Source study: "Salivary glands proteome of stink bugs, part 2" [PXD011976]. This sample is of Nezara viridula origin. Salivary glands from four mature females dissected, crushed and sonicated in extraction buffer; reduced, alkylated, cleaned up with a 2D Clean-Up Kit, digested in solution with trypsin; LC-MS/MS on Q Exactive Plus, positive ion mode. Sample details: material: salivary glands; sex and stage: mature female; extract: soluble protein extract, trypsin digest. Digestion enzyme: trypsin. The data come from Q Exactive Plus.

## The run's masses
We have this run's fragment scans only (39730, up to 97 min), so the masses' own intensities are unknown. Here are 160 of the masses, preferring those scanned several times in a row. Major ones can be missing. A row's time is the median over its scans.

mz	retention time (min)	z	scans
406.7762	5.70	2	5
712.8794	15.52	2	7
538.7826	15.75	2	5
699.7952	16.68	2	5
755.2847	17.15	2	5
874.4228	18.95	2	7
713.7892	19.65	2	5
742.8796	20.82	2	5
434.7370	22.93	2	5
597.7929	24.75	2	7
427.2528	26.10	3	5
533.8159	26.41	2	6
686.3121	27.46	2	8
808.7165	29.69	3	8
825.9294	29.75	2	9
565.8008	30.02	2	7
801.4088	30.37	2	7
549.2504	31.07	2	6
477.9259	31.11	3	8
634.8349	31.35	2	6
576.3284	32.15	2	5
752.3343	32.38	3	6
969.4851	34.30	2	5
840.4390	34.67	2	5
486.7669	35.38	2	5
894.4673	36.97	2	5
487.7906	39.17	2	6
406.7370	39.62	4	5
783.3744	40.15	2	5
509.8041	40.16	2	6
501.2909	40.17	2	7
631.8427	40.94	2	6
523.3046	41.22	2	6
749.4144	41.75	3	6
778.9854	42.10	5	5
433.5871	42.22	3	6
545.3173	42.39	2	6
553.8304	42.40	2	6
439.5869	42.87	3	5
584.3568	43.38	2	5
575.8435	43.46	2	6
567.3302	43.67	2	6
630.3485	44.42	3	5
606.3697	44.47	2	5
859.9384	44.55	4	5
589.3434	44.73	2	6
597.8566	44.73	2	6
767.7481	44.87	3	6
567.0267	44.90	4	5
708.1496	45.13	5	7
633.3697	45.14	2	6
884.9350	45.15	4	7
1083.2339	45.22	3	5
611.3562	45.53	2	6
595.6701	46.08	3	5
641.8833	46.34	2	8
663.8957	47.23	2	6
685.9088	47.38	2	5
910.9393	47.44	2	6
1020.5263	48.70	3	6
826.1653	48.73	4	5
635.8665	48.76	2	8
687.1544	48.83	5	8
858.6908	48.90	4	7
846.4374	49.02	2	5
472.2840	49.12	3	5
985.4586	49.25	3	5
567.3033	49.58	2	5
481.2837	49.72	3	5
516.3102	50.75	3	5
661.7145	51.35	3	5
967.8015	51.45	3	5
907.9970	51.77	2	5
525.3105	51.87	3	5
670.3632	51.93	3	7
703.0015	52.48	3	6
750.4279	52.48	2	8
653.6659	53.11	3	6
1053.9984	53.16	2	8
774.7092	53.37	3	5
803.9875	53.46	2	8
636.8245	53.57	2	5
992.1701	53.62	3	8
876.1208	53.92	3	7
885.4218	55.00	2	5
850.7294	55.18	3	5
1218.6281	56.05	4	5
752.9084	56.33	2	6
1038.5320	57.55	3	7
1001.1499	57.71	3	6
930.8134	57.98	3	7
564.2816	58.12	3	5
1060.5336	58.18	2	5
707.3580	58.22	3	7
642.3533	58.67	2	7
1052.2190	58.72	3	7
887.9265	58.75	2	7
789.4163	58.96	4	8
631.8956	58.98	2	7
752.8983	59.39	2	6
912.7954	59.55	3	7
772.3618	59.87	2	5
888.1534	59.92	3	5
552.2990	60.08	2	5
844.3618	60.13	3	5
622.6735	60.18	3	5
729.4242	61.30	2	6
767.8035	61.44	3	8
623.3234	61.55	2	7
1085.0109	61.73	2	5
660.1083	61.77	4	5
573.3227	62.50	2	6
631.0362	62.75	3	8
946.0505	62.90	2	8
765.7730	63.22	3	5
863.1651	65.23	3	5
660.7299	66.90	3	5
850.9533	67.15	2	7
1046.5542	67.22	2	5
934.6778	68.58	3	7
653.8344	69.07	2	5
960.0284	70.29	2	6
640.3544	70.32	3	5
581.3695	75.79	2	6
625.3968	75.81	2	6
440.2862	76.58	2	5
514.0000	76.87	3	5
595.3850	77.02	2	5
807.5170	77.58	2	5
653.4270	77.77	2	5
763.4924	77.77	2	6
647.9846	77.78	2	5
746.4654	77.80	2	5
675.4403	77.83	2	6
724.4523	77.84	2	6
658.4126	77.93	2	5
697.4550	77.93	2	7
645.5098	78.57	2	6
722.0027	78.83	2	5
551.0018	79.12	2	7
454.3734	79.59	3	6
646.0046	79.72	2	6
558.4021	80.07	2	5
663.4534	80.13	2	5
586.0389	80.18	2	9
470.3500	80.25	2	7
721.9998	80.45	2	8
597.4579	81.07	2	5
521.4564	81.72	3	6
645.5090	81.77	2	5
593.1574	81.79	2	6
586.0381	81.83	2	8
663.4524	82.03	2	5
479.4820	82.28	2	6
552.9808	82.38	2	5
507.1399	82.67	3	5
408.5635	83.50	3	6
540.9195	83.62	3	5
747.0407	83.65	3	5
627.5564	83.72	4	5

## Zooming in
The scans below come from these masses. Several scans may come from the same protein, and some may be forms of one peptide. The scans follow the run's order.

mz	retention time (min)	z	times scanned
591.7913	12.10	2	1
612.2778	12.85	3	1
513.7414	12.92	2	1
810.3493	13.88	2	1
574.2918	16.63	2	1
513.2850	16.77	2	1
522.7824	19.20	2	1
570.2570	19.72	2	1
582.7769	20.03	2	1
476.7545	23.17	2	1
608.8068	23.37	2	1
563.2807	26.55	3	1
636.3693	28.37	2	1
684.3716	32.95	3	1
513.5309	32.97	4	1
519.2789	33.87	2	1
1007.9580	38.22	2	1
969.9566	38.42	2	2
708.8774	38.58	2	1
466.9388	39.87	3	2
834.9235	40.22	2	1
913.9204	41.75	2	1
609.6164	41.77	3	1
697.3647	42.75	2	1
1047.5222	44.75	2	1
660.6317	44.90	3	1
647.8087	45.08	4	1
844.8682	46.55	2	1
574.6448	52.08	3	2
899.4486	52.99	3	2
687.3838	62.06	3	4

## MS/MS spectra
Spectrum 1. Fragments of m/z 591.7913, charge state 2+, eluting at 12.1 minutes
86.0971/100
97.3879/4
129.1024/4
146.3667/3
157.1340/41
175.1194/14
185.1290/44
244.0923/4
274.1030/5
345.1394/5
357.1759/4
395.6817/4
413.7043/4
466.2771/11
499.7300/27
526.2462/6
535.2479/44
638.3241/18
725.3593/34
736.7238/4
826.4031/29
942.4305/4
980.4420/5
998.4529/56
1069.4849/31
Assignments:
mz,ion
175.1194,y1
466.2771,y3
638.3241,y5
725.3593,y6
826.4031,y7
413.7043,y7 2+
998.4529,y9
499.7300,y9 2+
1069.4849,y10
535.2479,y10 2+
185.1290,b2
357.1759,b4
980.4420,y9-H2O
526.2462,y10-H2O 2+
157.1340,a2
244.0923,internal AGD
274.1030,internal GDT
345.1394,internal AGDT
86.0971,imm(L/I)
Sequences that fit:
* IAGDTSGDYKR (prob. 99%)

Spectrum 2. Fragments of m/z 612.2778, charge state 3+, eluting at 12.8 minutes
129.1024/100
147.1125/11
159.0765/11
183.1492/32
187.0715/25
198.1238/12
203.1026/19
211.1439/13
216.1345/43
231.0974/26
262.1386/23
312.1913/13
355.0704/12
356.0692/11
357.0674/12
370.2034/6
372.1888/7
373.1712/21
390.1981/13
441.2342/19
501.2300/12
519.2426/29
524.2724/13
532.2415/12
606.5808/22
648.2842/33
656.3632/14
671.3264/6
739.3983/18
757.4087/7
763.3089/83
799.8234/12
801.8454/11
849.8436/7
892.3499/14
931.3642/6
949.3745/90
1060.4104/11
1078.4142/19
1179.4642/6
Assignments:
mz,ion
147.1125,y1
262.1386,y2
390.1981,y3
519.2426,y4
648.2842,y5
763.3089,y6
892.3499,y7
949.3745,y8
1078.4142,y9
1179.4642,y10
216.1345,b2
656.3632,b6
757.4087,b7
129.1024,y1-H2O
372.1888,y3-H2O
373.1712,y3-NH3
501.2300,y4-H2O
931.3642,y8-H2O
1060.4104,y9-H2O
198.1238,b2-H2O
739.3983,b7-H2O
370.2034,b7-H2O 2+
159.0765,internal EG-CO
183.1492,internal PI-CO
187.0715,internal EG
203.1026,internal TE-CO
211.1439,internal PI
231.0974,internal TE
312.1913,internal PIT
441.2342,internal PITE
671.3264,internal PITETE
Sequences that fit:
* SKPITETEGEDEEQDK (prob. 99%)

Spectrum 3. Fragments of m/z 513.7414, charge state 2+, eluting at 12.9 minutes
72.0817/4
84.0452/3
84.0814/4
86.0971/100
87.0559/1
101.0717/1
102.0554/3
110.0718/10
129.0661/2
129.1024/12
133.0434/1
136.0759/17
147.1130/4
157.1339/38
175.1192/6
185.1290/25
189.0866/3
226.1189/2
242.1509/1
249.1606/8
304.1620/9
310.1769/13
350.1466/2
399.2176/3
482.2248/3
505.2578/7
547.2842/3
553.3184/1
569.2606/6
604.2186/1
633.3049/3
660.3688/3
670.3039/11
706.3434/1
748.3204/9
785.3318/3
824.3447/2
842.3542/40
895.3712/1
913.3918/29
Against scan 1, this peptide measures about 156.10 Da lighter. The peaks in common include scan 1's b2. Moved by the same mass: scan 1's y3 to 310.1769 (y2 here), y5 to 482.2248 (y4 here), y6 to 569.2606 (y5 here), y7 to 670.3039 (y6 here), y9 to 842.3542 (y8 here).
Assignments:
mz,ion
147.1130,y1
310.1769,y2
482.2248,y4
569.2606,y5
670.3039,y6
785.3318,y7
842.3542,y8
913.3918,y9
185.1290,b2
242.1509,b3
129.1024,y1-H2O
824.3447,y8-H2O
157.1339,a2
101.0717,internal AG-CO
129.0661,internal AG
189.0866,internal TS
84.0814,imm(K-NH3)
86.0971,imm(L/I)
136.0759,imm(Y)
Sequences that fit:
* IAGDTSGDYK (prob. 99%)

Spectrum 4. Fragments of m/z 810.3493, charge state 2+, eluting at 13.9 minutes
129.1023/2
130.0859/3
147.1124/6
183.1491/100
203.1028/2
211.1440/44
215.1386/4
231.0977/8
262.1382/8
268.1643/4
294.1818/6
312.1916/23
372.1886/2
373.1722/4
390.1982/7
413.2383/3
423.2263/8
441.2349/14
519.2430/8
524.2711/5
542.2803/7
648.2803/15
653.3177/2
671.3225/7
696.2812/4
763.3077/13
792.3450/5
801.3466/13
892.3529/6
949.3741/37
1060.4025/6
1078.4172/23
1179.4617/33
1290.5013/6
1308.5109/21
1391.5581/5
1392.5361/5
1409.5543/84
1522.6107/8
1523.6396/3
Against scan 2, the neutral mass is about 215.13 Da lighter. The peaks in common include that scan's y3, y4, y5, y6, y7, y8, y9 and y10. Shifted by that mass: scan 2's b6 to 441.2349 (b4 here), b7 to 542.2803 (b5 here).
Assignments:
mz,ion
147.1124,y1
262.1382,y2
390.1982,y3
519.2430,y4
648.2803,y5
763.3077,y6
892.3529,y7
949.3741,y8
1078.4172,y9
1179.4617,y10
1308.5109,y11
1409.5543,y12
211.1440,b2
312.1916,b3
441.2349,b4
542.2803,b5
671.3225,b6
129.1023,y1-H2O
130.0859,y1-NH3
372.1886,y3-H2O
373.1722,y3-NH3
1060.4025,y9-H2O
1290.5013,y11-H2O
1391.5581,y12-H2O
1392.5361,y12-NH3
696.2812,y12-H2O 2+
294.1818,b3-H2O
423.2263,b4-H2O
524.2711,b5-H2O
653.3177,b6-H2O
183.1491,a2
413.2383,a4
801.3466,p-H2O 2+
203.1028,internal TE-CO
215.1386,internal IT
231.0977,internal TE
Sequences that fit:
* PITETEGEDEEQDK (prob. 99%)

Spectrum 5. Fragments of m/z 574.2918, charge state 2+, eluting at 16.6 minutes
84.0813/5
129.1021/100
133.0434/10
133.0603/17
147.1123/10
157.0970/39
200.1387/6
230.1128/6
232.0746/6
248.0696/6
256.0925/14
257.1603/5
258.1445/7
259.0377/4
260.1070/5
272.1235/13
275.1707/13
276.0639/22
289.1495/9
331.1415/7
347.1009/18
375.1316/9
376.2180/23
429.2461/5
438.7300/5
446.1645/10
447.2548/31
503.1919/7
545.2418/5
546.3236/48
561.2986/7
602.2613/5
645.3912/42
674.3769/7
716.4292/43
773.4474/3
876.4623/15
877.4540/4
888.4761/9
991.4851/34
Assignments:
mz,ion
147.1123,y1
275.1707,y2
376.2180,y3
447.2548,y4
546.3236,y5
645.3912,y6
716.4292,y7
876.4623,y8
438.7300,y8 2+
991.4851,y9
157.0970,b2
272.1235,b3
503.1919,b5
602.2613,b6
257.1603,y2-H2O
258.1445,y2-NH3
429.2461,y4-H2O
129.1021,a2
230.1128,internal TQ
232.0746,internal C(cam)A
248.0696,internal DC(cam)-CO
276.0639,internal DC(cam)
331.1415,internal C(cam)AV
347.1009,internal DC(cam)A
375.1316,internal VDC(cam)
84.0813,imm(K-NH3)
133.0434,imm(C(cam))
Sequences that fit:
* GVDC(cam)AVVATQK (prob. 99%)

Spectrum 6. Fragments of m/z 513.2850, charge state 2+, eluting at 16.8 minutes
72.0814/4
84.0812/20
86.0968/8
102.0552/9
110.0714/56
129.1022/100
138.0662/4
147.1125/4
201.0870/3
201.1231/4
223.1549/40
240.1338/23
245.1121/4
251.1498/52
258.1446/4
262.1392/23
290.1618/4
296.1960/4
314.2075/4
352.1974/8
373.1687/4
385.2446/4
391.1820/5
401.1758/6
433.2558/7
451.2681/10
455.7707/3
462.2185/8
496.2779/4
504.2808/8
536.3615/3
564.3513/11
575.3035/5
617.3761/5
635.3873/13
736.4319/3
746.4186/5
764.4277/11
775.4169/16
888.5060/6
Assignments:
mz,ion
262.1392,y2
391.1820,y3
462.2185,y4
575.3035,y5
775.4169,y7
888.5060,y8
251.1498,b2
352.1974,b3
451.2681,b4
564.3513,b5
635.3873,b6
764.4277,b7
245.1121,y2-NH3
373.1687,y3-H2O
433.2558,b4-H2O
617.3761,b6-H2O
746.4186,b7-H2O
223.1549,a2
736.4319,a7
504.2808,p-H2O 2+
201.0870,internal AE
201.1231,internal TV
240.1338,internal EK-H2O
258.1446,internal EK
296.1960,internal LTV-H2O
314.2075,internal LTV
385.2446,internal TVIA
72.0814,imm(V)
84.0812,imm(K-NH3)
86.0968,imm(L/I)
102.0552,imm(E)
110.0714,imm(H)
Sequences that fit:
* HLTVIAEKD (prob. 99%)

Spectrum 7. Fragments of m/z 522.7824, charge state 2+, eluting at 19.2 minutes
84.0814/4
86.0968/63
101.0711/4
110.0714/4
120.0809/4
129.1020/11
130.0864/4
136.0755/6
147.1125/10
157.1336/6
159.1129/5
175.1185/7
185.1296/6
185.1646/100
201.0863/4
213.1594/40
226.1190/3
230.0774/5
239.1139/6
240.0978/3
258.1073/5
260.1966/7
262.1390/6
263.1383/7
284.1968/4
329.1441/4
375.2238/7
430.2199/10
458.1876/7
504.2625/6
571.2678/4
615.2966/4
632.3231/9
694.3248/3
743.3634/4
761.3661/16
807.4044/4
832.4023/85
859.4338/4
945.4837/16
Assignments:
mz,ion
147.1125,y1
262.1390,y2
375.2238,y3
504.2625,y4
632.3231,y5
761.3661,y6
832.4023,y7
945.4837,y8
213.1594,b2
284.1968,b3
129.1020,y1-H2O
130.0864,y1-NH3
615.2966,y5-NH3
185.1646,a2
157.1336,internal LA-CO
185.1296,internal LA
201.0863,internal AE
240.0978,internal EQ-H2O
258.1073,internal EQ
329.1441,internal AEQ
458.1876,internal AEQE
84.0814,imm(K-NH3)
86.0968,imm(L/I)
101.0711,imm(Q)
Sequences that fit:
* VLAEQELDK (prob. 99%)

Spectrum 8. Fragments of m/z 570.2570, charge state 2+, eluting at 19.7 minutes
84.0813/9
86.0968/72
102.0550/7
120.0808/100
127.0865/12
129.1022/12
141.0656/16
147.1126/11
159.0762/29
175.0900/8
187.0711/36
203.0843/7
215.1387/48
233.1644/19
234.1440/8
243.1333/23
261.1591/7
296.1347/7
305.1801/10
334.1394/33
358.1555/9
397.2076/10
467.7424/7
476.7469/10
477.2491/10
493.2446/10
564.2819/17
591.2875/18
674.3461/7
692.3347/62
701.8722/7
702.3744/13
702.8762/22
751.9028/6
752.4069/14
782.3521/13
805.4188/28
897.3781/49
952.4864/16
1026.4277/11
Assignments:
mz,ion
147.1126,y1
305.1801,y3
493.2446,y5
564.2819,y6
782.3521,y8
897.3781,y9
1026.4277,y10
243.1333,b2
358.1555,b3
129.1022,y1-H2O
215.1387,a2
84.0813,imm(K-NH3)
86.0968,imm(L/I)
102.0550,imm(E)
Sequences that fit:
* LEDSMAGMGTK (prob. 99%)

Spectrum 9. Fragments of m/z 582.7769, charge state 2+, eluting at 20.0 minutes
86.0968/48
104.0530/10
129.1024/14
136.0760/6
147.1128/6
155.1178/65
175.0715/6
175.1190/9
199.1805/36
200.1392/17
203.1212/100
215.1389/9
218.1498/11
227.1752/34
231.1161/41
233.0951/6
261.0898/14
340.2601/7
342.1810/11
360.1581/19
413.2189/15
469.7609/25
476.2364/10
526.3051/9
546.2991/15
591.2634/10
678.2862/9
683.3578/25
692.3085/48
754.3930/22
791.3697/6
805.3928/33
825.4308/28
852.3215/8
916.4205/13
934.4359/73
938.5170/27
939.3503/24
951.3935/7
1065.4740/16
Assignments:
mz,ion
147.1128,y1
218.1498,y2
476.2364,y4
591.2634,y5
692.3085,y6
805.3928,y7
934.4359,y8
1065.4740,y9
231.1161,b2
360.1581,b3
129.1024,y1-H2O
200.1392,y2-H2O
916.4205,y8-H2O
203.1212,a2
215.1389,internal IT
233.0951,internal ME-CO
261.0898,internal ME
86.0968,imm(L/I)
104.0530,imm(M)
Sequences that fit:
* VMEITDEEAK (prob. 99%)

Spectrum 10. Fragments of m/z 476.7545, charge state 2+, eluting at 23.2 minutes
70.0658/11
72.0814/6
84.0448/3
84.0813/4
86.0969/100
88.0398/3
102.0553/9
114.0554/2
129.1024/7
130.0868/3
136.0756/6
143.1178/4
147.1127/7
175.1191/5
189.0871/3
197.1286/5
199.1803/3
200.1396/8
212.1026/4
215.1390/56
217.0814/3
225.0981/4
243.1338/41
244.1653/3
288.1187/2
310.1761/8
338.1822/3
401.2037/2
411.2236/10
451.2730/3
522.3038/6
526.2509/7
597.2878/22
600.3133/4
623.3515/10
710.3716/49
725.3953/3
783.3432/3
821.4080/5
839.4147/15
Assignments:
mz,ion
147.1127,y1
310.1761,y2
411.2236,y3
526.2509,y4
597.2878,y5
710.3716,y6
839.4147,y7
243.1338,b2
129.1024,y1-H2O
130.0868,y1-NH3
821.4080,y7-H2O
215.1390,a2
189.0871,internal DT-CO
217.0814,internal DT
288.1187,internal ADT
401.2037,internal IADT
84.0448,imm(E-H2O)
84.0813,imm(K-NH3)
86.0969,imm(L/I)
88.0398,imm(D)
102.0553,imm(E)
136.0756,imm(Y)
Sequences that fit:
* LEIADTYK (prob. 99%)

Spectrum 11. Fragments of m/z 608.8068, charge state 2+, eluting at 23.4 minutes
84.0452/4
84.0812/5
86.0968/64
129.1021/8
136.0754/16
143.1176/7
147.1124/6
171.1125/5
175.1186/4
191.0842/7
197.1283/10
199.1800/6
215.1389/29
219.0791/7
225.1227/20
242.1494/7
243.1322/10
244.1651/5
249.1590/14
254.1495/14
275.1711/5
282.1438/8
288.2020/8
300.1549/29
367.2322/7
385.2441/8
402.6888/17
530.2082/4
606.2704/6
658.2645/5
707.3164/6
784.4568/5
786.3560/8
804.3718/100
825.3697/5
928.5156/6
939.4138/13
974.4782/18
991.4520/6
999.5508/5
Assignments:
mz,ion
147.1124,y1
275.1711,y2
606.2704,y5
707.3164,y6
804.3718,y7
402.6888,y7 2+
974.4782,y9
243.1322,b2
300.1549,b3
129.1021,y1-H2O
786.3560,y7-H2O
225.1227,b2-H2O
282.1438,b3-H2O
215.1389,a2
143.1176,internal LG-CO
171.1125,internal LG
530.2082,internal PTSDE
658.2645,internal PTSDEQ
84.0452,imm(E-H2O)
84.0812,imm(K-NH3)
86.0968,imm(L/I)
Sequences that fit:
* ELGLPTSDEQK (prob. 99%)

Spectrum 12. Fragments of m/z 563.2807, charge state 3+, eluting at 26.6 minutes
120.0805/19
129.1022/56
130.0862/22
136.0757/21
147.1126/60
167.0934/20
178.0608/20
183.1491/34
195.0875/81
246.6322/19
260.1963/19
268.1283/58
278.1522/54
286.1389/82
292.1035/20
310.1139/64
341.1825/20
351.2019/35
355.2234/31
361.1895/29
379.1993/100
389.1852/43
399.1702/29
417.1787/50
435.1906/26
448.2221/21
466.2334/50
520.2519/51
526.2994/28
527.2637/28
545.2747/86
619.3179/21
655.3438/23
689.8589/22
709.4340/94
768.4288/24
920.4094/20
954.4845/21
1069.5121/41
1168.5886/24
Assignments:
mz,ion
147.1126,y1
260.1963,y2
526.2994,y4
655.3438,y5
768.4288,y6
954.4845,y8
1069.5121,y9
1168.5886,y10
689.8589,y12 2+
195.0875,b2
310.1139,b3
520.2519,b5
619.3179,b6
920.4094,b9
129.1022,y1-H2O
130.0862,y1-NH3
292.1035,b3-H2O
167.0934,a2
Sequences that fit:
* GHDPIVDGELEHEIK (prob. 99%)

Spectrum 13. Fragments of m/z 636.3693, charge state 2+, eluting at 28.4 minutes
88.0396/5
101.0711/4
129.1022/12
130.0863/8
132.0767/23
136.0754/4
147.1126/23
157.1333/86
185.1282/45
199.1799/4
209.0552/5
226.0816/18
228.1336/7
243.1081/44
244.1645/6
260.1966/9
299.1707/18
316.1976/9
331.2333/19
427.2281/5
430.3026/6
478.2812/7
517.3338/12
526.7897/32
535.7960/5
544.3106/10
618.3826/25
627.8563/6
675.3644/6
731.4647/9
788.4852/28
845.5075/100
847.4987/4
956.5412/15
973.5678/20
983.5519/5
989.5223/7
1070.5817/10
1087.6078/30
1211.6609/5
Assignments:
mz,ion
147.1126,y1
260.1966,y2
331.2333,y3
430.3026,y4
517.3338,y5
618.3826,y6
731.4647,y7
788.4852,y8
845.5075,y9
973.5678,y10
1087.6078,y11
544.3106,y11 2+
185.1282,b2
299.1707,b3
427.2281,b4
129.1022,y1-H2O
130.0863,y1-NH3
956.5412,y10-NH3
478.2812,y10-H2O 2+
1070.5817,y11-NH3
535.7960,y11-NH3 2+
157.1333,a2
627.8563,p-NH3 2+
228.1336,internal IN
243.1081,internal NQ
101.0711,imm(Q)
Sequences that fit:
* AINQGGLTSVALK (prob. 99%)

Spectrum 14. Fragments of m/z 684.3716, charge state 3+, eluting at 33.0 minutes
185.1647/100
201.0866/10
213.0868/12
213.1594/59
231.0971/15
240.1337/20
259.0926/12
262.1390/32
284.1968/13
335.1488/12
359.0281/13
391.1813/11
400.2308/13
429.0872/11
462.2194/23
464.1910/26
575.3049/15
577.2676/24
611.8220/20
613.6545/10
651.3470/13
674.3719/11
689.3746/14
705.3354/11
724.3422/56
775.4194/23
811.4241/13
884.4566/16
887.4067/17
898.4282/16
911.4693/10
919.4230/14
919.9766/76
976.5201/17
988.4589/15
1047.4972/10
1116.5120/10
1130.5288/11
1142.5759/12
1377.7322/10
Against scan 6, this peptide measures about 1025.54 Da heavier. The peaks in common include scan 6's y2, y3, y4, y5 and y7. Shifted by that mass: that scan's b3 to 1377.7322 (b12 here).
Assignments:
mz,ion
262.1390,y2
391.1813,y3
462.2194,y4
575.3049,y5
674.3719,y6
775.4194,y7
884.4566,y15 2+
919.9766,y16 2+
613.6545,y16 3+
976.5201,y17 2+
651.3470,y17 3+
213.1594,b2
284.1968,b3
1377.7322,b12
689.3746,b12 2+
811.4241,y14-NH3 2+
911.4693,y16-NH3 2+
185.1647,a2
201.0866,internal AE
Sequences that fit:
* VLAEQELDKHLTVIAEKD (prob. 99%)
Probable second peptide in the scan: EELNSAHGVQTYFIEC(cam)R/3 at m/z 684.99, with b2 259.0926, y2 335.1488, y3 464.1910, y5 724.3422, y6 887.4067, y7 988.4589, y8 1116.5120

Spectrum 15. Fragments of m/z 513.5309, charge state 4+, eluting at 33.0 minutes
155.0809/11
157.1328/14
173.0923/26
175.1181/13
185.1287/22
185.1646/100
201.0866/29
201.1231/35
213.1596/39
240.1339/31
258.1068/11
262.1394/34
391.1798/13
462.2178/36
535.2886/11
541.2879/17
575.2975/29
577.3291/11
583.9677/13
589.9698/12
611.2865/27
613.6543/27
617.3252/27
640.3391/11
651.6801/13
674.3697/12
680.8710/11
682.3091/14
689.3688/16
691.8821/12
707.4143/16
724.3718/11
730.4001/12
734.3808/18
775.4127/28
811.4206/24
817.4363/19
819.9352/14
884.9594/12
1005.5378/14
The same neutral mass as scan 14, at another charge and at about the same time. Shared peaks include scan 14's b12 2+, y2, y3, y4, y5, y6, y7 and y16 3+.
Assignments:
mz,ion
262.1394,y2
391.1798,y3
462.2178,y4
575.2975,y5
674.3697,y6
775.4127,y7
577.3291,y10 2+
819.9352,y14 2+
589.9698,y15 3+
613.6543,y16 3+
213.1596,b2
541.2879,b5
689.3688,b12 2+
811.4206,y14-NH3 2+
680.8710,b12-NH3 2+
730.4001,b13-NH3 2+
185.1646,a2
157.1328,internal LA-CO
173.0923,internal AE-CO
185.1287,internal LA
201.0866,internal AE
201.1231,internal TV
258.1068,internal EQ
Sequences that fit:
* VLAEQELDKHLTVIAEKD (prob. 99%)

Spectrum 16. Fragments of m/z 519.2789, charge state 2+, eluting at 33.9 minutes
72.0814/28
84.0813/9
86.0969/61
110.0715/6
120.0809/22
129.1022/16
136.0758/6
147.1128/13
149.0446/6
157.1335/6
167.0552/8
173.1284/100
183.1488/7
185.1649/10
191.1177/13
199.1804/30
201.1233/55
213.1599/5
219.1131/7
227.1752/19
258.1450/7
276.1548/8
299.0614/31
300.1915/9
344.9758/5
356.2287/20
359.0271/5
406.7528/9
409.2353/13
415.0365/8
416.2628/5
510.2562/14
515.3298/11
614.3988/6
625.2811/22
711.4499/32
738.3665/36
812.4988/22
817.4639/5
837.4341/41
Assignments:
mz,ion
147.1128,y1
276.1548,y2
510.2562,y4
625.2811,y5
738.3665,y6
837.4341,y7
201.1233,b2
300.1915,b3
129.1022,y1-H2O
258.1450,y2-H2O
173.1284,a2
185.1649,internal LV-CO
213.1599,internal LV
72.0814,imm(V)
84.0813,imm(K-NH3)
86.0969,imm(L/I)
120.0809,imm(F)
Sequences that fit:
* SLVLDSFEK (prob. 99%)
Probable second peptide in the scan: LITPVVLQR/2 at m/z 519.84, with b2 227.1752, y3 416.2628, y4 515.3298, y5 614.3988, y6 711.4499, y7 812.4988

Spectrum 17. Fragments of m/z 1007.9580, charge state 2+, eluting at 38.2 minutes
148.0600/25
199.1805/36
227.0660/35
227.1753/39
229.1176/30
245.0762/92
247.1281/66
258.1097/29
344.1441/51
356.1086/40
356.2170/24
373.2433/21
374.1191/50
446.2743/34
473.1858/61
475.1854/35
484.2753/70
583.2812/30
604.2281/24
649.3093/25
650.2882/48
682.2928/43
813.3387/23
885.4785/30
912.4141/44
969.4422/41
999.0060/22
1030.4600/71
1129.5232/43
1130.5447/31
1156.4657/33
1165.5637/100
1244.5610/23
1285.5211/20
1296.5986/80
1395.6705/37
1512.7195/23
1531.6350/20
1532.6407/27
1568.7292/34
Assignments:
mz,ion
148.0600,y1
247.1281,y2
1531.6350,y15
227.1753,b2
356.2170,b3
484.2753,b4
912.4141,b9
969.4422,b10
1165.5637,b12
1296.5986,b13
1395.6705,b14
229.1176,y2-H2O
473.1858,y4-H2O
199.1805,a2
227.0660,internal ED-H2O
245.0762,internal ED
258.1097,internal EQ
344.1441,internal VED
356.1086,internal EDE-H2O
374.1191,internal EDE
475.1854,internal MVED
1532.6407,y15 M+1
Sequences that fit:
* LLEQPC(cam)GGGGPVMVEDEVE (prob. 99%)

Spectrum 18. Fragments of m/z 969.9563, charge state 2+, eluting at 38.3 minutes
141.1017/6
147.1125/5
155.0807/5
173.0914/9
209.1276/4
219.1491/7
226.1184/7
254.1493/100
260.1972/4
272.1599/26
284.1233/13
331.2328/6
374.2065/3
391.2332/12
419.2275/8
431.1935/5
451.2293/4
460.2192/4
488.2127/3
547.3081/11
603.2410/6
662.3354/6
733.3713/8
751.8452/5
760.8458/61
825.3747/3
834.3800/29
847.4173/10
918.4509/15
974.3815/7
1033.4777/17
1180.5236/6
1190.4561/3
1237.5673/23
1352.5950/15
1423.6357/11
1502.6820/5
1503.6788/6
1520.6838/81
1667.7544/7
Assignments:
mz,ion
147.1125,y1
260.1972,y2
331.2328,y3
547.3081,y5
662.3354,y6
733.3713,y7
847.4173,y8
918.4509,y9
1033.4777,y10
1237.5673,y12
1352.5950,y13
1423.6357,y14
1520.6838,y15
760.8458,y15 2+
1667.7544,y16
834.3800,y16 2+
173.0914,b2
272.1599,b3
419.2275,b4
1502.6820,y15-H2O
751.8452,y15-H2O 2+
825.3747,y16-H2O 2+
155.0807,b2-H2O
254.1493,b3-H2O
391.2332,a4
284.1233,internal PAD
431.1935,internal FPAD
488.2127,internal PADGF
603.2410,internal PADGFD
1503.6788,y15-H2O M+1
Sequences that fit:
* ATVFPADGFDANADSEALK (prob. 99%)

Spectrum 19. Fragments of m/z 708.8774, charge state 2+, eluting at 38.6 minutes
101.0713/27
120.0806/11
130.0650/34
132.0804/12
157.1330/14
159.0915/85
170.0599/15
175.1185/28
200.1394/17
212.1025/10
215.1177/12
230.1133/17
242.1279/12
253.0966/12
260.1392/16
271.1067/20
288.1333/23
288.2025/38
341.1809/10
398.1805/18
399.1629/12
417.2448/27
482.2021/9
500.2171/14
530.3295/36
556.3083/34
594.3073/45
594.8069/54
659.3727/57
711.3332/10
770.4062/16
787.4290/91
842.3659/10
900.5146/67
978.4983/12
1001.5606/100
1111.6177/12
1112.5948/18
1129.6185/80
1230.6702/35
Assignments:
mz,ion
175.1185,y1
288.2025,y2
417.2448,y3
530.3295,y4
659.3727,y5
787.4290,y6
900.5146,y7
1001.5606,y8
1129.6185,y9
1230.6702,y10
288.1333,b2
770.4062,y6-NH3
1111.6177,y9-H2O
1112.5948,y9-NH3
556.3083,y9-H2O 2+
398.1805,b3-H2O
399.1629,b3-NH3
500.2171,b4-NH3
260.1392,a2
212.1025,internal TQ-H2O
230.1133,internal TQ
101.0713,imm(Q)
159.0915,imm(W)
Sequences that fit:
* WTQTLQELEIR (prob. 99%)

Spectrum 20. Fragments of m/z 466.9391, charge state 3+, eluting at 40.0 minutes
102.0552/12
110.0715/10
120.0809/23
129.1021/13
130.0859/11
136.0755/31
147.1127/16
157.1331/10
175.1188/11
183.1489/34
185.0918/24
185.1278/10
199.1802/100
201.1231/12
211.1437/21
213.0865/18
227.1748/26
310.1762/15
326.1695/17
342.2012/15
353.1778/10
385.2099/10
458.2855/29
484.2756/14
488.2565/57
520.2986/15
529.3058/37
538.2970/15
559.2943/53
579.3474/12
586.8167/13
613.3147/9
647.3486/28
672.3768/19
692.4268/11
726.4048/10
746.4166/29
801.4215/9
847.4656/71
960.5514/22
Assignments:
mz,ion
147.1127,y1
310.1762,y2
647.3486,y5
746.4166,y6
847.4656,y7
960.5514,y8
529.3058,y9 2+
586.8167,y10 2+
227.1748,b2
342.2012,b3
129.1021,y1-H2O
130.0859,y1-NH3
520.2986,y9-H2O 2+
199.1802,a2
183.1489,internal PL-CO
185.0918,internal DP-CO
201.1231,internal TV
211.1437,internal PL
213.0865,internal DP
326.1695,internal LDP
110.0715,imm(H)
136.0755,imm(Y)
Sequences that fit:
* LLDPLTVSHLYK (prob. 99%)

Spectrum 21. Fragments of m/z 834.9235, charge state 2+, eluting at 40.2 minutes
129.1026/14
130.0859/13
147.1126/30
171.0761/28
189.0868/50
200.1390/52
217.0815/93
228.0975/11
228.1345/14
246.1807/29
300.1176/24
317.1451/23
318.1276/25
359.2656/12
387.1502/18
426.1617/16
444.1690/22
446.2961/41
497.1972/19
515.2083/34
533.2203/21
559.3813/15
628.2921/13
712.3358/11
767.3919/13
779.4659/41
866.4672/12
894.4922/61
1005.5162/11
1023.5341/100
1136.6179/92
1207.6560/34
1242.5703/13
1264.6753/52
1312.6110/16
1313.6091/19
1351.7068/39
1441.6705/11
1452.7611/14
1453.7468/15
Assignments:
mz,ion
147.1126,y1
246.1807,y2
359.2656,y3
446.2961,y4
559.3813,y5
779.4659,y7
894.4922,y8
1023.5341,y9
1136.6179,y10
1207.6560,y11
1264.6753,y12
1351.7068,y13
1452.7611,y14
217.0815,b2
318.1276,b3
533.2203,b6
129.1026,y1-H2O
130.0859,y1-NH3
1005.5162,y9-H2O
300.1176,b3-H2O
387.1502,b4-H2O
444.1690,b5-H2O
515.2083,b6-H2O
628.2921,b7-H2O
189.0868,a2
317.1451,internal TSGA
Sequences that fit:
* SETSGALEDGYLSIVK (prob. 99%)

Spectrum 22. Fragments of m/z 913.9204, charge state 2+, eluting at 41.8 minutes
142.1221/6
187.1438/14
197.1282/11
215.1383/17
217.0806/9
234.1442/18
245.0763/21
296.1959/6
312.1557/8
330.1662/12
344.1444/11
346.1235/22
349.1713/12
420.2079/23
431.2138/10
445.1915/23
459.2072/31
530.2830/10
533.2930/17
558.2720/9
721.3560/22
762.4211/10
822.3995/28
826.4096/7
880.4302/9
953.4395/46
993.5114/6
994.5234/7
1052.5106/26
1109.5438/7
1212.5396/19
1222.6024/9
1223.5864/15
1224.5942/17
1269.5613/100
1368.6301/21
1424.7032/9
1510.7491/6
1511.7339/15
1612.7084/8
Assignments:
mz,ion
234.1442,y2
349.1713,y3
420.2079,y4
533.2930,y5
721.3560,y7
822.3995,y8
953.4395,y9
1052.5106,y10
1212.5396,y11
1269.5613,y12
1368.6301,y13
1612.7084,y15
215.1383,b2
330.1662,b3
459.2072,b4
558.2720,b5
197.1282,b2-H2O
312.1557,b3-H2O
187.1438,a2
431.2138,a4
530.2830,a5
217.0806,internal TD
245.0763,internal DE
344.1444,internal DEV
346.1235,internal TDE
445.1915,internal TDEV
Sequences that fit:
* ITDEVGC(cam)VMTGMIADSK (prob. 99%)

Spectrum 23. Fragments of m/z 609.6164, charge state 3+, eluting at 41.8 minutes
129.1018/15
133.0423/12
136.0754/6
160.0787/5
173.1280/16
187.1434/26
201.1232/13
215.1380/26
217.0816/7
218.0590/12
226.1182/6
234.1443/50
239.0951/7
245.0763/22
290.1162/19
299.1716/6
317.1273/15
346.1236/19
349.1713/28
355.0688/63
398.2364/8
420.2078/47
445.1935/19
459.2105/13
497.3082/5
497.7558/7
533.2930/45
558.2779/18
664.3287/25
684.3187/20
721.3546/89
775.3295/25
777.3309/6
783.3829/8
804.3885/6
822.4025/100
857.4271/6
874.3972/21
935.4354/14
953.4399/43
Same neutral mass as scan 22, in a different charge state and at about the same time. Recurring here: scan 22's b5, y2, y3, y4, y5, y7, y8 and y9.
Assignments:
mz,ion
234.1443,y2
349.1713,y3
420.2078,y4
533.2930,y5
664.3287,y6
721.3546,y7
822.4025,y8
953.4399,y9
215.1380,b2
459.2105,b4
558.2779,b5
775.3295,b7
874.3972,b8
129.1018,y1-H2O
804.3885,y8-H2O
935.4354,y9-H2O
187.1434,a2
217.0816,internal TD
218.0590,internal GC(cam)
245.0763,internal DE
290.1162,internal MTG
317.1273,internal VGC(cam)
346.1236,internal TDE
445.1935,internal TDEV
133.0423,imm(C(cam))
Sequences that fit:
* ITDEVGC(cam)VMTGMIADSK (prob. 99%)

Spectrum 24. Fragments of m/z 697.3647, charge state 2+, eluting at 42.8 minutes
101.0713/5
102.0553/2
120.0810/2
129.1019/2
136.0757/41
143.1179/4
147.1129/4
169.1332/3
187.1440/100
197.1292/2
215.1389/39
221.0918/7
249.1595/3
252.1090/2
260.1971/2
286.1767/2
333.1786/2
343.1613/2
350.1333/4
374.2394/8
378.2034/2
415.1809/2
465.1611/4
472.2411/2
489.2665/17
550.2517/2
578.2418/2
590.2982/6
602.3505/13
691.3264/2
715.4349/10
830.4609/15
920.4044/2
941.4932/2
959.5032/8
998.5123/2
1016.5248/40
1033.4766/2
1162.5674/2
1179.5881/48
Assignments:
mz,ion
147.1129,y1
260.1971,y2
374.2394,y3
489.2665,y4
602.3505,y5
715.4349,y6
830.4609,y7
959.5032,y8
1016.5248,y9
1179.5881,y10
590.2982,y10 2+
215.1389,b2
378.2034,b3
129.1019,y1-H2O
472.2411,y4-NH3
941.4932,y8-H2O
998.5123,y9-H2O
1162.5674,y10-NH3
197.1292,b2-H2O
187.1440,a2
221.0918,internal YG
343.1613,internal IDN
350.1333,internal YGE
415.1809,internal GEDL
465.1611,internal YGED
102.0553,imm(E)
136.0757,imm(Y)
Sequences that fit:
* TLYGEDLIDNLK (prob. 99%)

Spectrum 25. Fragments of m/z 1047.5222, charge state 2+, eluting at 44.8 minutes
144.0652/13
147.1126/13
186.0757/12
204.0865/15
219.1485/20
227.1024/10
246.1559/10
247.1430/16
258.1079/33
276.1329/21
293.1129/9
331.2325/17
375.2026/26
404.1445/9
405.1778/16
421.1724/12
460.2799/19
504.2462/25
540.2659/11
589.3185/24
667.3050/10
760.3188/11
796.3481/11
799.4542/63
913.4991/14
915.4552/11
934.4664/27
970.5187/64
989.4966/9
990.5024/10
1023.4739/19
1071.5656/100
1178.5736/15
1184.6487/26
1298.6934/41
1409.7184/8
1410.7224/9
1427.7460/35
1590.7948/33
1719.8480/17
Assignments:
mz,ion
147.1126,y1
331.2325,y3
460.2799,y4
589.3185,y5
799.4542,y7
913.4991,y8
970.5187,y9
1071.5656,y10
1184.6487,y11
1298.6934,y12
1427.7460,y13
1590.7948,y14
1719.8480,y15
247.1430,b2
375.2026,b3
504.2462,b4
667.3050,b5
796.3481,b6
1023.4739,b8
1409.7184,y13-H2O
1410.7224,y13-NH3
915.4552,y16-H2O 2+
219.1485,a2
258.1079,internal QE
276.1329,internal FQ
293.1129,internal EY
405.1778,internal FQE
421.1724,internal QEY
540.2659,internal PIEEA
Sequences that fit:
* VFQEYENLTGNPIEEAIK (prob. 99%)

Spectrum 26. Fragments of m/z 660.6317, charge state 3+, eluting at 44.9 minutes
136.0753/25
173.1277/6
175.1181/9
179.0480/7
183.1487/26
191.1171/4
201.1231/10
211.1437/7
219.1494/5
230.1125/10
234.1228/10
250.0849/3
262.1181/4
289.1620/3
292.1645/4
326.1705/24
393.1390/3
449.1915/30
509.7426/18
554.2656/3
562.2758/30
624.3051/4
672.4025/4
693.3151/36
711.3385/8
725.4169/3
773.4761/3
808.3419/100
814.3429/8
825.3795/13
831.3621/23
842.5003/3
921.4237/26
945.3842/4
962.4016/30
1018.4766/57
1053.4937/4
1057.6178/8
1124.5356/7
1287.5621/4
Assignments:
mz,ion
175.1181,y1
289.1620,y2
449.1915,y3
562.2758,y4
693.3151,y5
808.3419,y6
921.4237,y7
1018.4766,y8
509.7426,y8 2+
292.1645,b2
554.2656,b4
831.3621,b6
962.4016,b7
1287.5621,b10
814.3429,b6-NH3
945.3842,b7-NH3
183.1487,internal PI-CO
211.1437,internal PI
326.1705,internal PID
393.1390,internal DYN
136.0753,imm(Y)
Sequences that fit:
* YKFDYNMPIDMIC(cam)NR (prob. 99%)

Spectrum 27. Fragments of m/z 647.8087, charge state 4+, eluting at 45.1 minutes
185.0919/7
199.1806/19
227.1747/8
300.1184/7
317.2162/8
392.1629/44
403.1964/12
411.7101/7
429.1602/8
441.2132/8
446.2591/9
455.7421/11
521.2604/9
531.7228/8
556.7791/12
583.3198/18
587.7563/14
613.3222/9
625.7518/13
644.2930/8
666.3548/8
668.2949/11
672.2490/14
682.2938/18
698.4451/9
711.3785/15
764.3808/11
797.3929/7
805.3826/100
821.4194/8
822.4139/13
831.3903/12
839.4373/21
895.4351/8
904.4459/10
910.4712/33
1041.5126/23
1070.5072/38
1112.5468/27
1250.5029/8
Assignments:
mz,ion
317.2162,y3
446.2591,y4
583.3198,y5
711.3785,y6
839.4373,y7
910.4712,y8
455.7421,y8 2+
1041.5126,y9
521.2604,y9 2+
1112.5468,y10
556.7791,y10 2+
613.3222,y11 2+
185.0919,b2
300.1184,b3
429.1602,b4
672.2490,b6
531.7228,b9 2+
1250.5029,b11
625.7518,b11 2+
682.2938,b12 2+
822.4139,y7-NH3
411.7101,y7-NH3 2+
392.1629,b7-NH3 2+
199.1806,internal LL-CO
227.1747,internal LL
Sequences that fit:
* PSDEQDKFDGMLLAMAQQHEGIK (prob. 99%)

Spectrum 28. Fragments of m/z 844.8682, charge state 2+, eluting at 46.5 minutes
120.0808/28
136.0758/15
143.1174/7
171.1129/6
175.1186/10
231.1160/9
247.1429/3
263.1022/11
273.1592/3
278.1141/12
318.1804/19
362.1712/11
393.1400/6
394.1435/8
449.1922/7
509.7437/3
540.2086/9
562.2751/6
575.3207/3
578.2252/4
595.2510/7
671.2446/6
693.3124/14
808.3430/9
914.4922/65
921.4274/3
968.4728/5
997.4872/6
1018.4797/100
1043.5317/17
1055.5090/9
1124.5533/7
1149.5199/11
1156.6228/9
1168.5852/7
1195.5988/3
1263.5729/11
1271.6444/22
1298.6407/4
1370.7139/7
Against scan 26, this peptide measures about 291.15 Da lighter. Recurring here: scan 26's y1, y3, y4, y5, y6, y7, y8 and y8 2+. Moved by the same mass: that scan's b6 to 540.2086 (b4 here), b7 to 671.2446 (b5 here).
Assignments:
mz,ion
175.1186,y1
449.1922,y3
562.2751,y4
693.3124,y5
808.3430,y6
921.4274,y7
1018.4797,y8
509.7437,y8 2+
1149.5199,y9
1263.5729,y10
263.1022,b2
540.2086,b4
671.2446,b5
278.1141,internal YN
393.1400,internal DYN
120.0808,imm(F)
136.0758,imm(Y)
Sequences that fit:
* FDYNMPIDMIC(cam)NR (prob. 99%)

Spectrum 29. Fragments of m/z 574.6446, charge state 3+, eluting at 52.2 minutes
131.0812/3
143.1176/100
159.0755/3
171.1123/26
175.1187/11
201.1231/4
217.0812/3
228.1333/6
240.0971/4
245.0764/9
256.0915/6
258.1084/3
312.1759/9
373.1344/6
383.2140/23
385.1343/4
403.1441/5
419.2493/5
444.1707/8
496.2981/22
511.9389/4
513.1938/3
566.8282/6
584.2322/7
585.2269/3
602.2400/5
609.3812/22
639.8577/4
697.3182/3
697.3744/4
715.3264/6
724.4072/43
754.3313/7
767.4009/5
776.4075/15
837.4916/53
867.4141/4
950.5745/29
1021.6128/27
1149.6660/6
Assignments:
mz,ion
175.1187,y1
312.1759,y2
383.2140,y3
496.2981,y4
609.3812,y5
724.4072,y6
837.4916,y7
419.2493,y7 2+
950.5745,y8
1021.6128,y9
1149.6660,y10
639.8577,y11 2+
697.3744,y12 2+
776.4075,y14 2+
171.1123,b2
228.1333,b3
566.8282,y10-NH3 2+
767.4009,y14-H2O 2+
754.3313,b8-H2O
867.4141,b9-H2O
143.1176,a2
131.0812,internal GT-CO
159.0755,internal GT
217.0812,internal TD
240.0971,internal EQ-H2O
245.0764,internal DE
258.1084,internal EQ
373.1344,internal DEQ
403.1441,internal GTDE
444.1707,internal DEQA
Sequences that fit:
* GLGTDEQAIIDILAHR (prob. 99%)

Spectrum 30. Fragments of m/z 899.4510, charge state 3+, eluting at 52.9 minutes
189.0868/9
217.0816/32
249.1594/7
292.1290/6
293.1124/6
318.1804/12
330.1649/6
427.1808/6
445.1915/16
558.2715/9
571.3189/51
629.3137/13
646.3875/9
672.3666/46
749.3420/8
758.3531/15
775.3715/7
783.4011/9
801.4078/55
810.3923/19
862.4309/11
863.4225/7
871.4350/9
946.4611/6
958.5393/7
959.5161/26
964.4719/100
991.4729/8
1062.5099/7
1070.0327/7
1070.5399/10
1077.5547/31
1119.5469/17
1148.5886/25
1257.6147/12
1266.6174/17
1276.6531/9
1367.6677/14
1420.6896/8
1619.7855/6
Assignments:
mz,ion
571.3189,y5
672.3666,y6
801.4078,y7
964.4719,y8
1077.5547,y9
1148.5886,y10
1276.6531,y11
1070.0327,y18 2+
217.0816,b2
330.1649,b3
445.1915,b4
558.2715,b5
629.3137,b6
758.3531,b7
871.4350,b8
1257.6147,b11
1420.6896,b12
1619.7855,b14
810.3923,b14 2+
783.4011,y7-H2O
946.4611,y8-H2O
427.1808,b4-H2O
189.0868,a2
292.1290,internal YQ
293.1124,internal EY
1070.5399,y18 2+ M+1
Sequences that fit:
* SEIDLAEIKEEYQALYETPLADR (prob. 99%)

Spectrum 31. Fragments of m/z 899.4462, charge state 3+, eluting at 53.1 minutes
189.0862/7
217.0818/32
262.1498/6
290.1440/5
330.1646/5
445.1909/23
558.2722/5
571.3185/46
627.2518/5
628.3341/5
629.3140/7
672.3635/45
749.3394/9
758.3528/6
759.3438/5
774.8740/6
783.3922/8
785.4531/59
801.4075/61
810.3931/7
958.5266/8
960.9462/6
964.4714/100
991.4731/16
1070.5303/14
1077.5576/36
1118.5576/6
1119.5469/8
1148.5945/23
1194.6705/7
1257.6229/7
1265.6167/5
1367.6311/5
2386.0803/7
The same precursor as scan 30 and at about the same time. The peaks in common include that scan's b11, b14 2+, y5, y6, y7, y8, y9 and y10.
Assignments:
mz,ion
290.1440,y2
571.3185,y5
672.3635,y6
801.4075,y7
964.4714,y8
1077.5576,y9
1148.5945,y10
217.0818,b2
330.1646,b3
445.1909,b4
558.2722,b5
629.3140,b6
758.3528,b7
1257.6229,b11
774.8740,b13 2+
810.3931,b14 2+
783.3922,y7-H2O
189.0862,a2
Sequences that fit:
* SEIDLAEIKEEYQALYETPLADR (prob. 99%)

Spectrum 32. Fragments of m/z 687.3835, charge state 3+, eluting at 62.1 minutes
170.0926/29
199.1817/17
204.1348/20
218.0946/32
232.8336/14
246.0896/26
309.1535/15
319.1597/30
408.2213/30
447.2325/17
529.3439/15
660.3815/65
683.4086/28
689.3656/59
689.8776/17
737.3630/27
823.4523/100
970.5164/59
Assignments:
mz,ion
529.3439,y4
660.3815,y5
823.4523,y6
970.5164,y7
689.3656,y11 2+
683.4086,b6
309.1535,internal PPN
408.2213,internal PPNV
Sequences that fit:
* VLQQTLPPNVFYMLLQR (prob. 90%)

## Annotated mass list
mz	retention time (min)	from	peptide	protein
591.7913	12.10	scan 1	IAGDTSGDYKR	Annexin (A0A9P0GYC6)
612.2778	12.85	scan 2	SKPITETEGEDEEQDK	Nuclear migration protein nudC (A0A9P0MTK5)
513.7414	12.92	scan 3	IAGDTSGDYK	Annexin (A0A9P0GYC6)
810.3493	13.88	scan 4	PITETEGEDEEQDK	Nuclear migration protein nudC (A0A9P0MTK5)
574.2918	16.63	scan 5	GVDC(cam)AVVATQK	Proteasome subunit alpha type (A0A9P0MSU5)
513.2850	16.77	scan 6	HLTVIAEKD	Proteasome subunit alpha type (A0A9P0MSU5)
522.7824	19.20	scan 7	VLAEQELDK	Proteasome subunit alpha type (A0A9P0MSU5)
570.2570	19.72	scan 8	LEDSMAGMGTK	Annexin (A0A9P0GYC6)
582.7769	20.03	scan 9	VMEITDEEAK	Nuclear migration protein nudC (A0A9P0MTK5)
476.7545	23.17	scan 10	LEIADTYK	Annexin (A0A9P0GYC6)
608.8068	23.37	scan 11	ELGLPTSDEQK	Nuclear migration protein nudC (A0A9P0MTK5)
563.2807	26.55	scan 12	GHDPIVDGELEHEIK	Nuclear migration protein nudC (A0A9P0MTK5)
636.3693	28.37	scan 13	AINQGGLTSVALK	Proteasome subunit alpha type (A0A9P0MSU5)
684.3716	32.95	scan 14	VLAEQELDKHLTVIAEKD	Proteasome subunit alpha type (A0A9P0MSU5)
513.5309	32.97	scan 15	VLAEQELDKHLTVIAEKD	Proteasome subunit alpha type (A0A9P0MSU5)
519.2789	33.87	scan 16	SLVLDSFEK	Nuclear migration protein nudC (A0A9P0MTK5)
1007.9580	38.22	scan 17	LLEQPC(cam)GGGGPVMVEDEVE	Uncharacterized protein (A0A9P0H6J8)
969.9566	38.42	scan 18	ATVFPADGFDANADSEALK	Annexin (A0A9P0GYC6)
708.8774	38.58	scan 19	WTQTLQELEIR	Nuclear migration protein nudC (A0A9P0MTK5)
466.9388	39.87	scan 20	LLDPLTVSHLYK	Proteasome subunit alpha type (A0A9P0MSU5)
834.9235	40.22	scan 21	SETSGALEDGYLSIVK	Annexin (A0A9P0GYC6)
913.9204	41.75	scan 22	ITDEVGC(cam)VMTGMIADSK	Proteasome subunit alpha type (A0A9P0MSU5)
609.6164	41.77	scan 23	ITDEVGC(cam)VMTGMIADSK	Proteasome subunit alpha type (A0A9P0MSU5)
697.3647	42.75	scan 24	TLYGEDLIDNLK	Annexin (A0A9P0GYC6)
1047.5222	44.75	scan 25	VFQEYENLTGNPIEEAIK	Annexin (A0A9P0GYC6)
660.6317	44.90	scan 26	YKFDYNMPIDMIC(cam)NR	Proteasome subunit alpha type (A0A9P0MSU5)
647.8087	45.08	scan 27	PSDEQDKFDGMLLAMAQQHEGIK	Nuclear migration protein nudC (A0A9P0MTK5)
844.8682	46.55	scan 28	FDYNMPIDMIC(cam)NR	Proteasome subunit alpha type (A0A9P0MSU5)
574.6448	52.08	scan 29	GLGTDEQAIIDILAHR	Annexin (A0A9P0GYC6)
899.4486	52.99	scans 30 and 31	SEIDLAEIKEEYQALYETPLADR	Annexin (A0A9P0GYC6)
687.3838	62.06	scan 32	VLQQTLPPNVFYMLLQR	Uncharacterized protein (A0A9P0H6J8)

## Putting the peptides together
- Scans 1, 3, 8, 10, 18, 21, 24, 25, 29, 30 and 31: 10 peptides of Annexin (NEZAVI_LOCUS1850, A0A9P0GYC6). These scans cover residues 40-58, 63-78, 84-103, 242-275, 288-298 and 310-343 of its 350 residues.
- Scans 2, 4, 9, 11, 12, 16, 19 and 27: 8 peptides of Nuclear migration protein nudC (NEZAVI_LOCUS10988, A0A9P0MTK5). These scans cover residues 2-24, 51-59, 94-103, 121-136, 154-164, 193-207 and 278-288 of its 311 residues.
- Scans 5, 6, 7, 13, 14, 15, 20, 22, 23, 26 and 28: 9 peptides of Proteasome subunit alpha type (NEZAVI_LOCUS10931, A0A9P0MSU5). These scans cover residues 31-54, 60-88, 103-117 and 230-247 of its 247 residues.
- Scans 17 and 32: 2 peptides of Uncharacterized protein (NEZAVI_LOCUS6376, A0A9P0H6J8). These scans cover residues 112-128 and 136-154 of its 154 residues.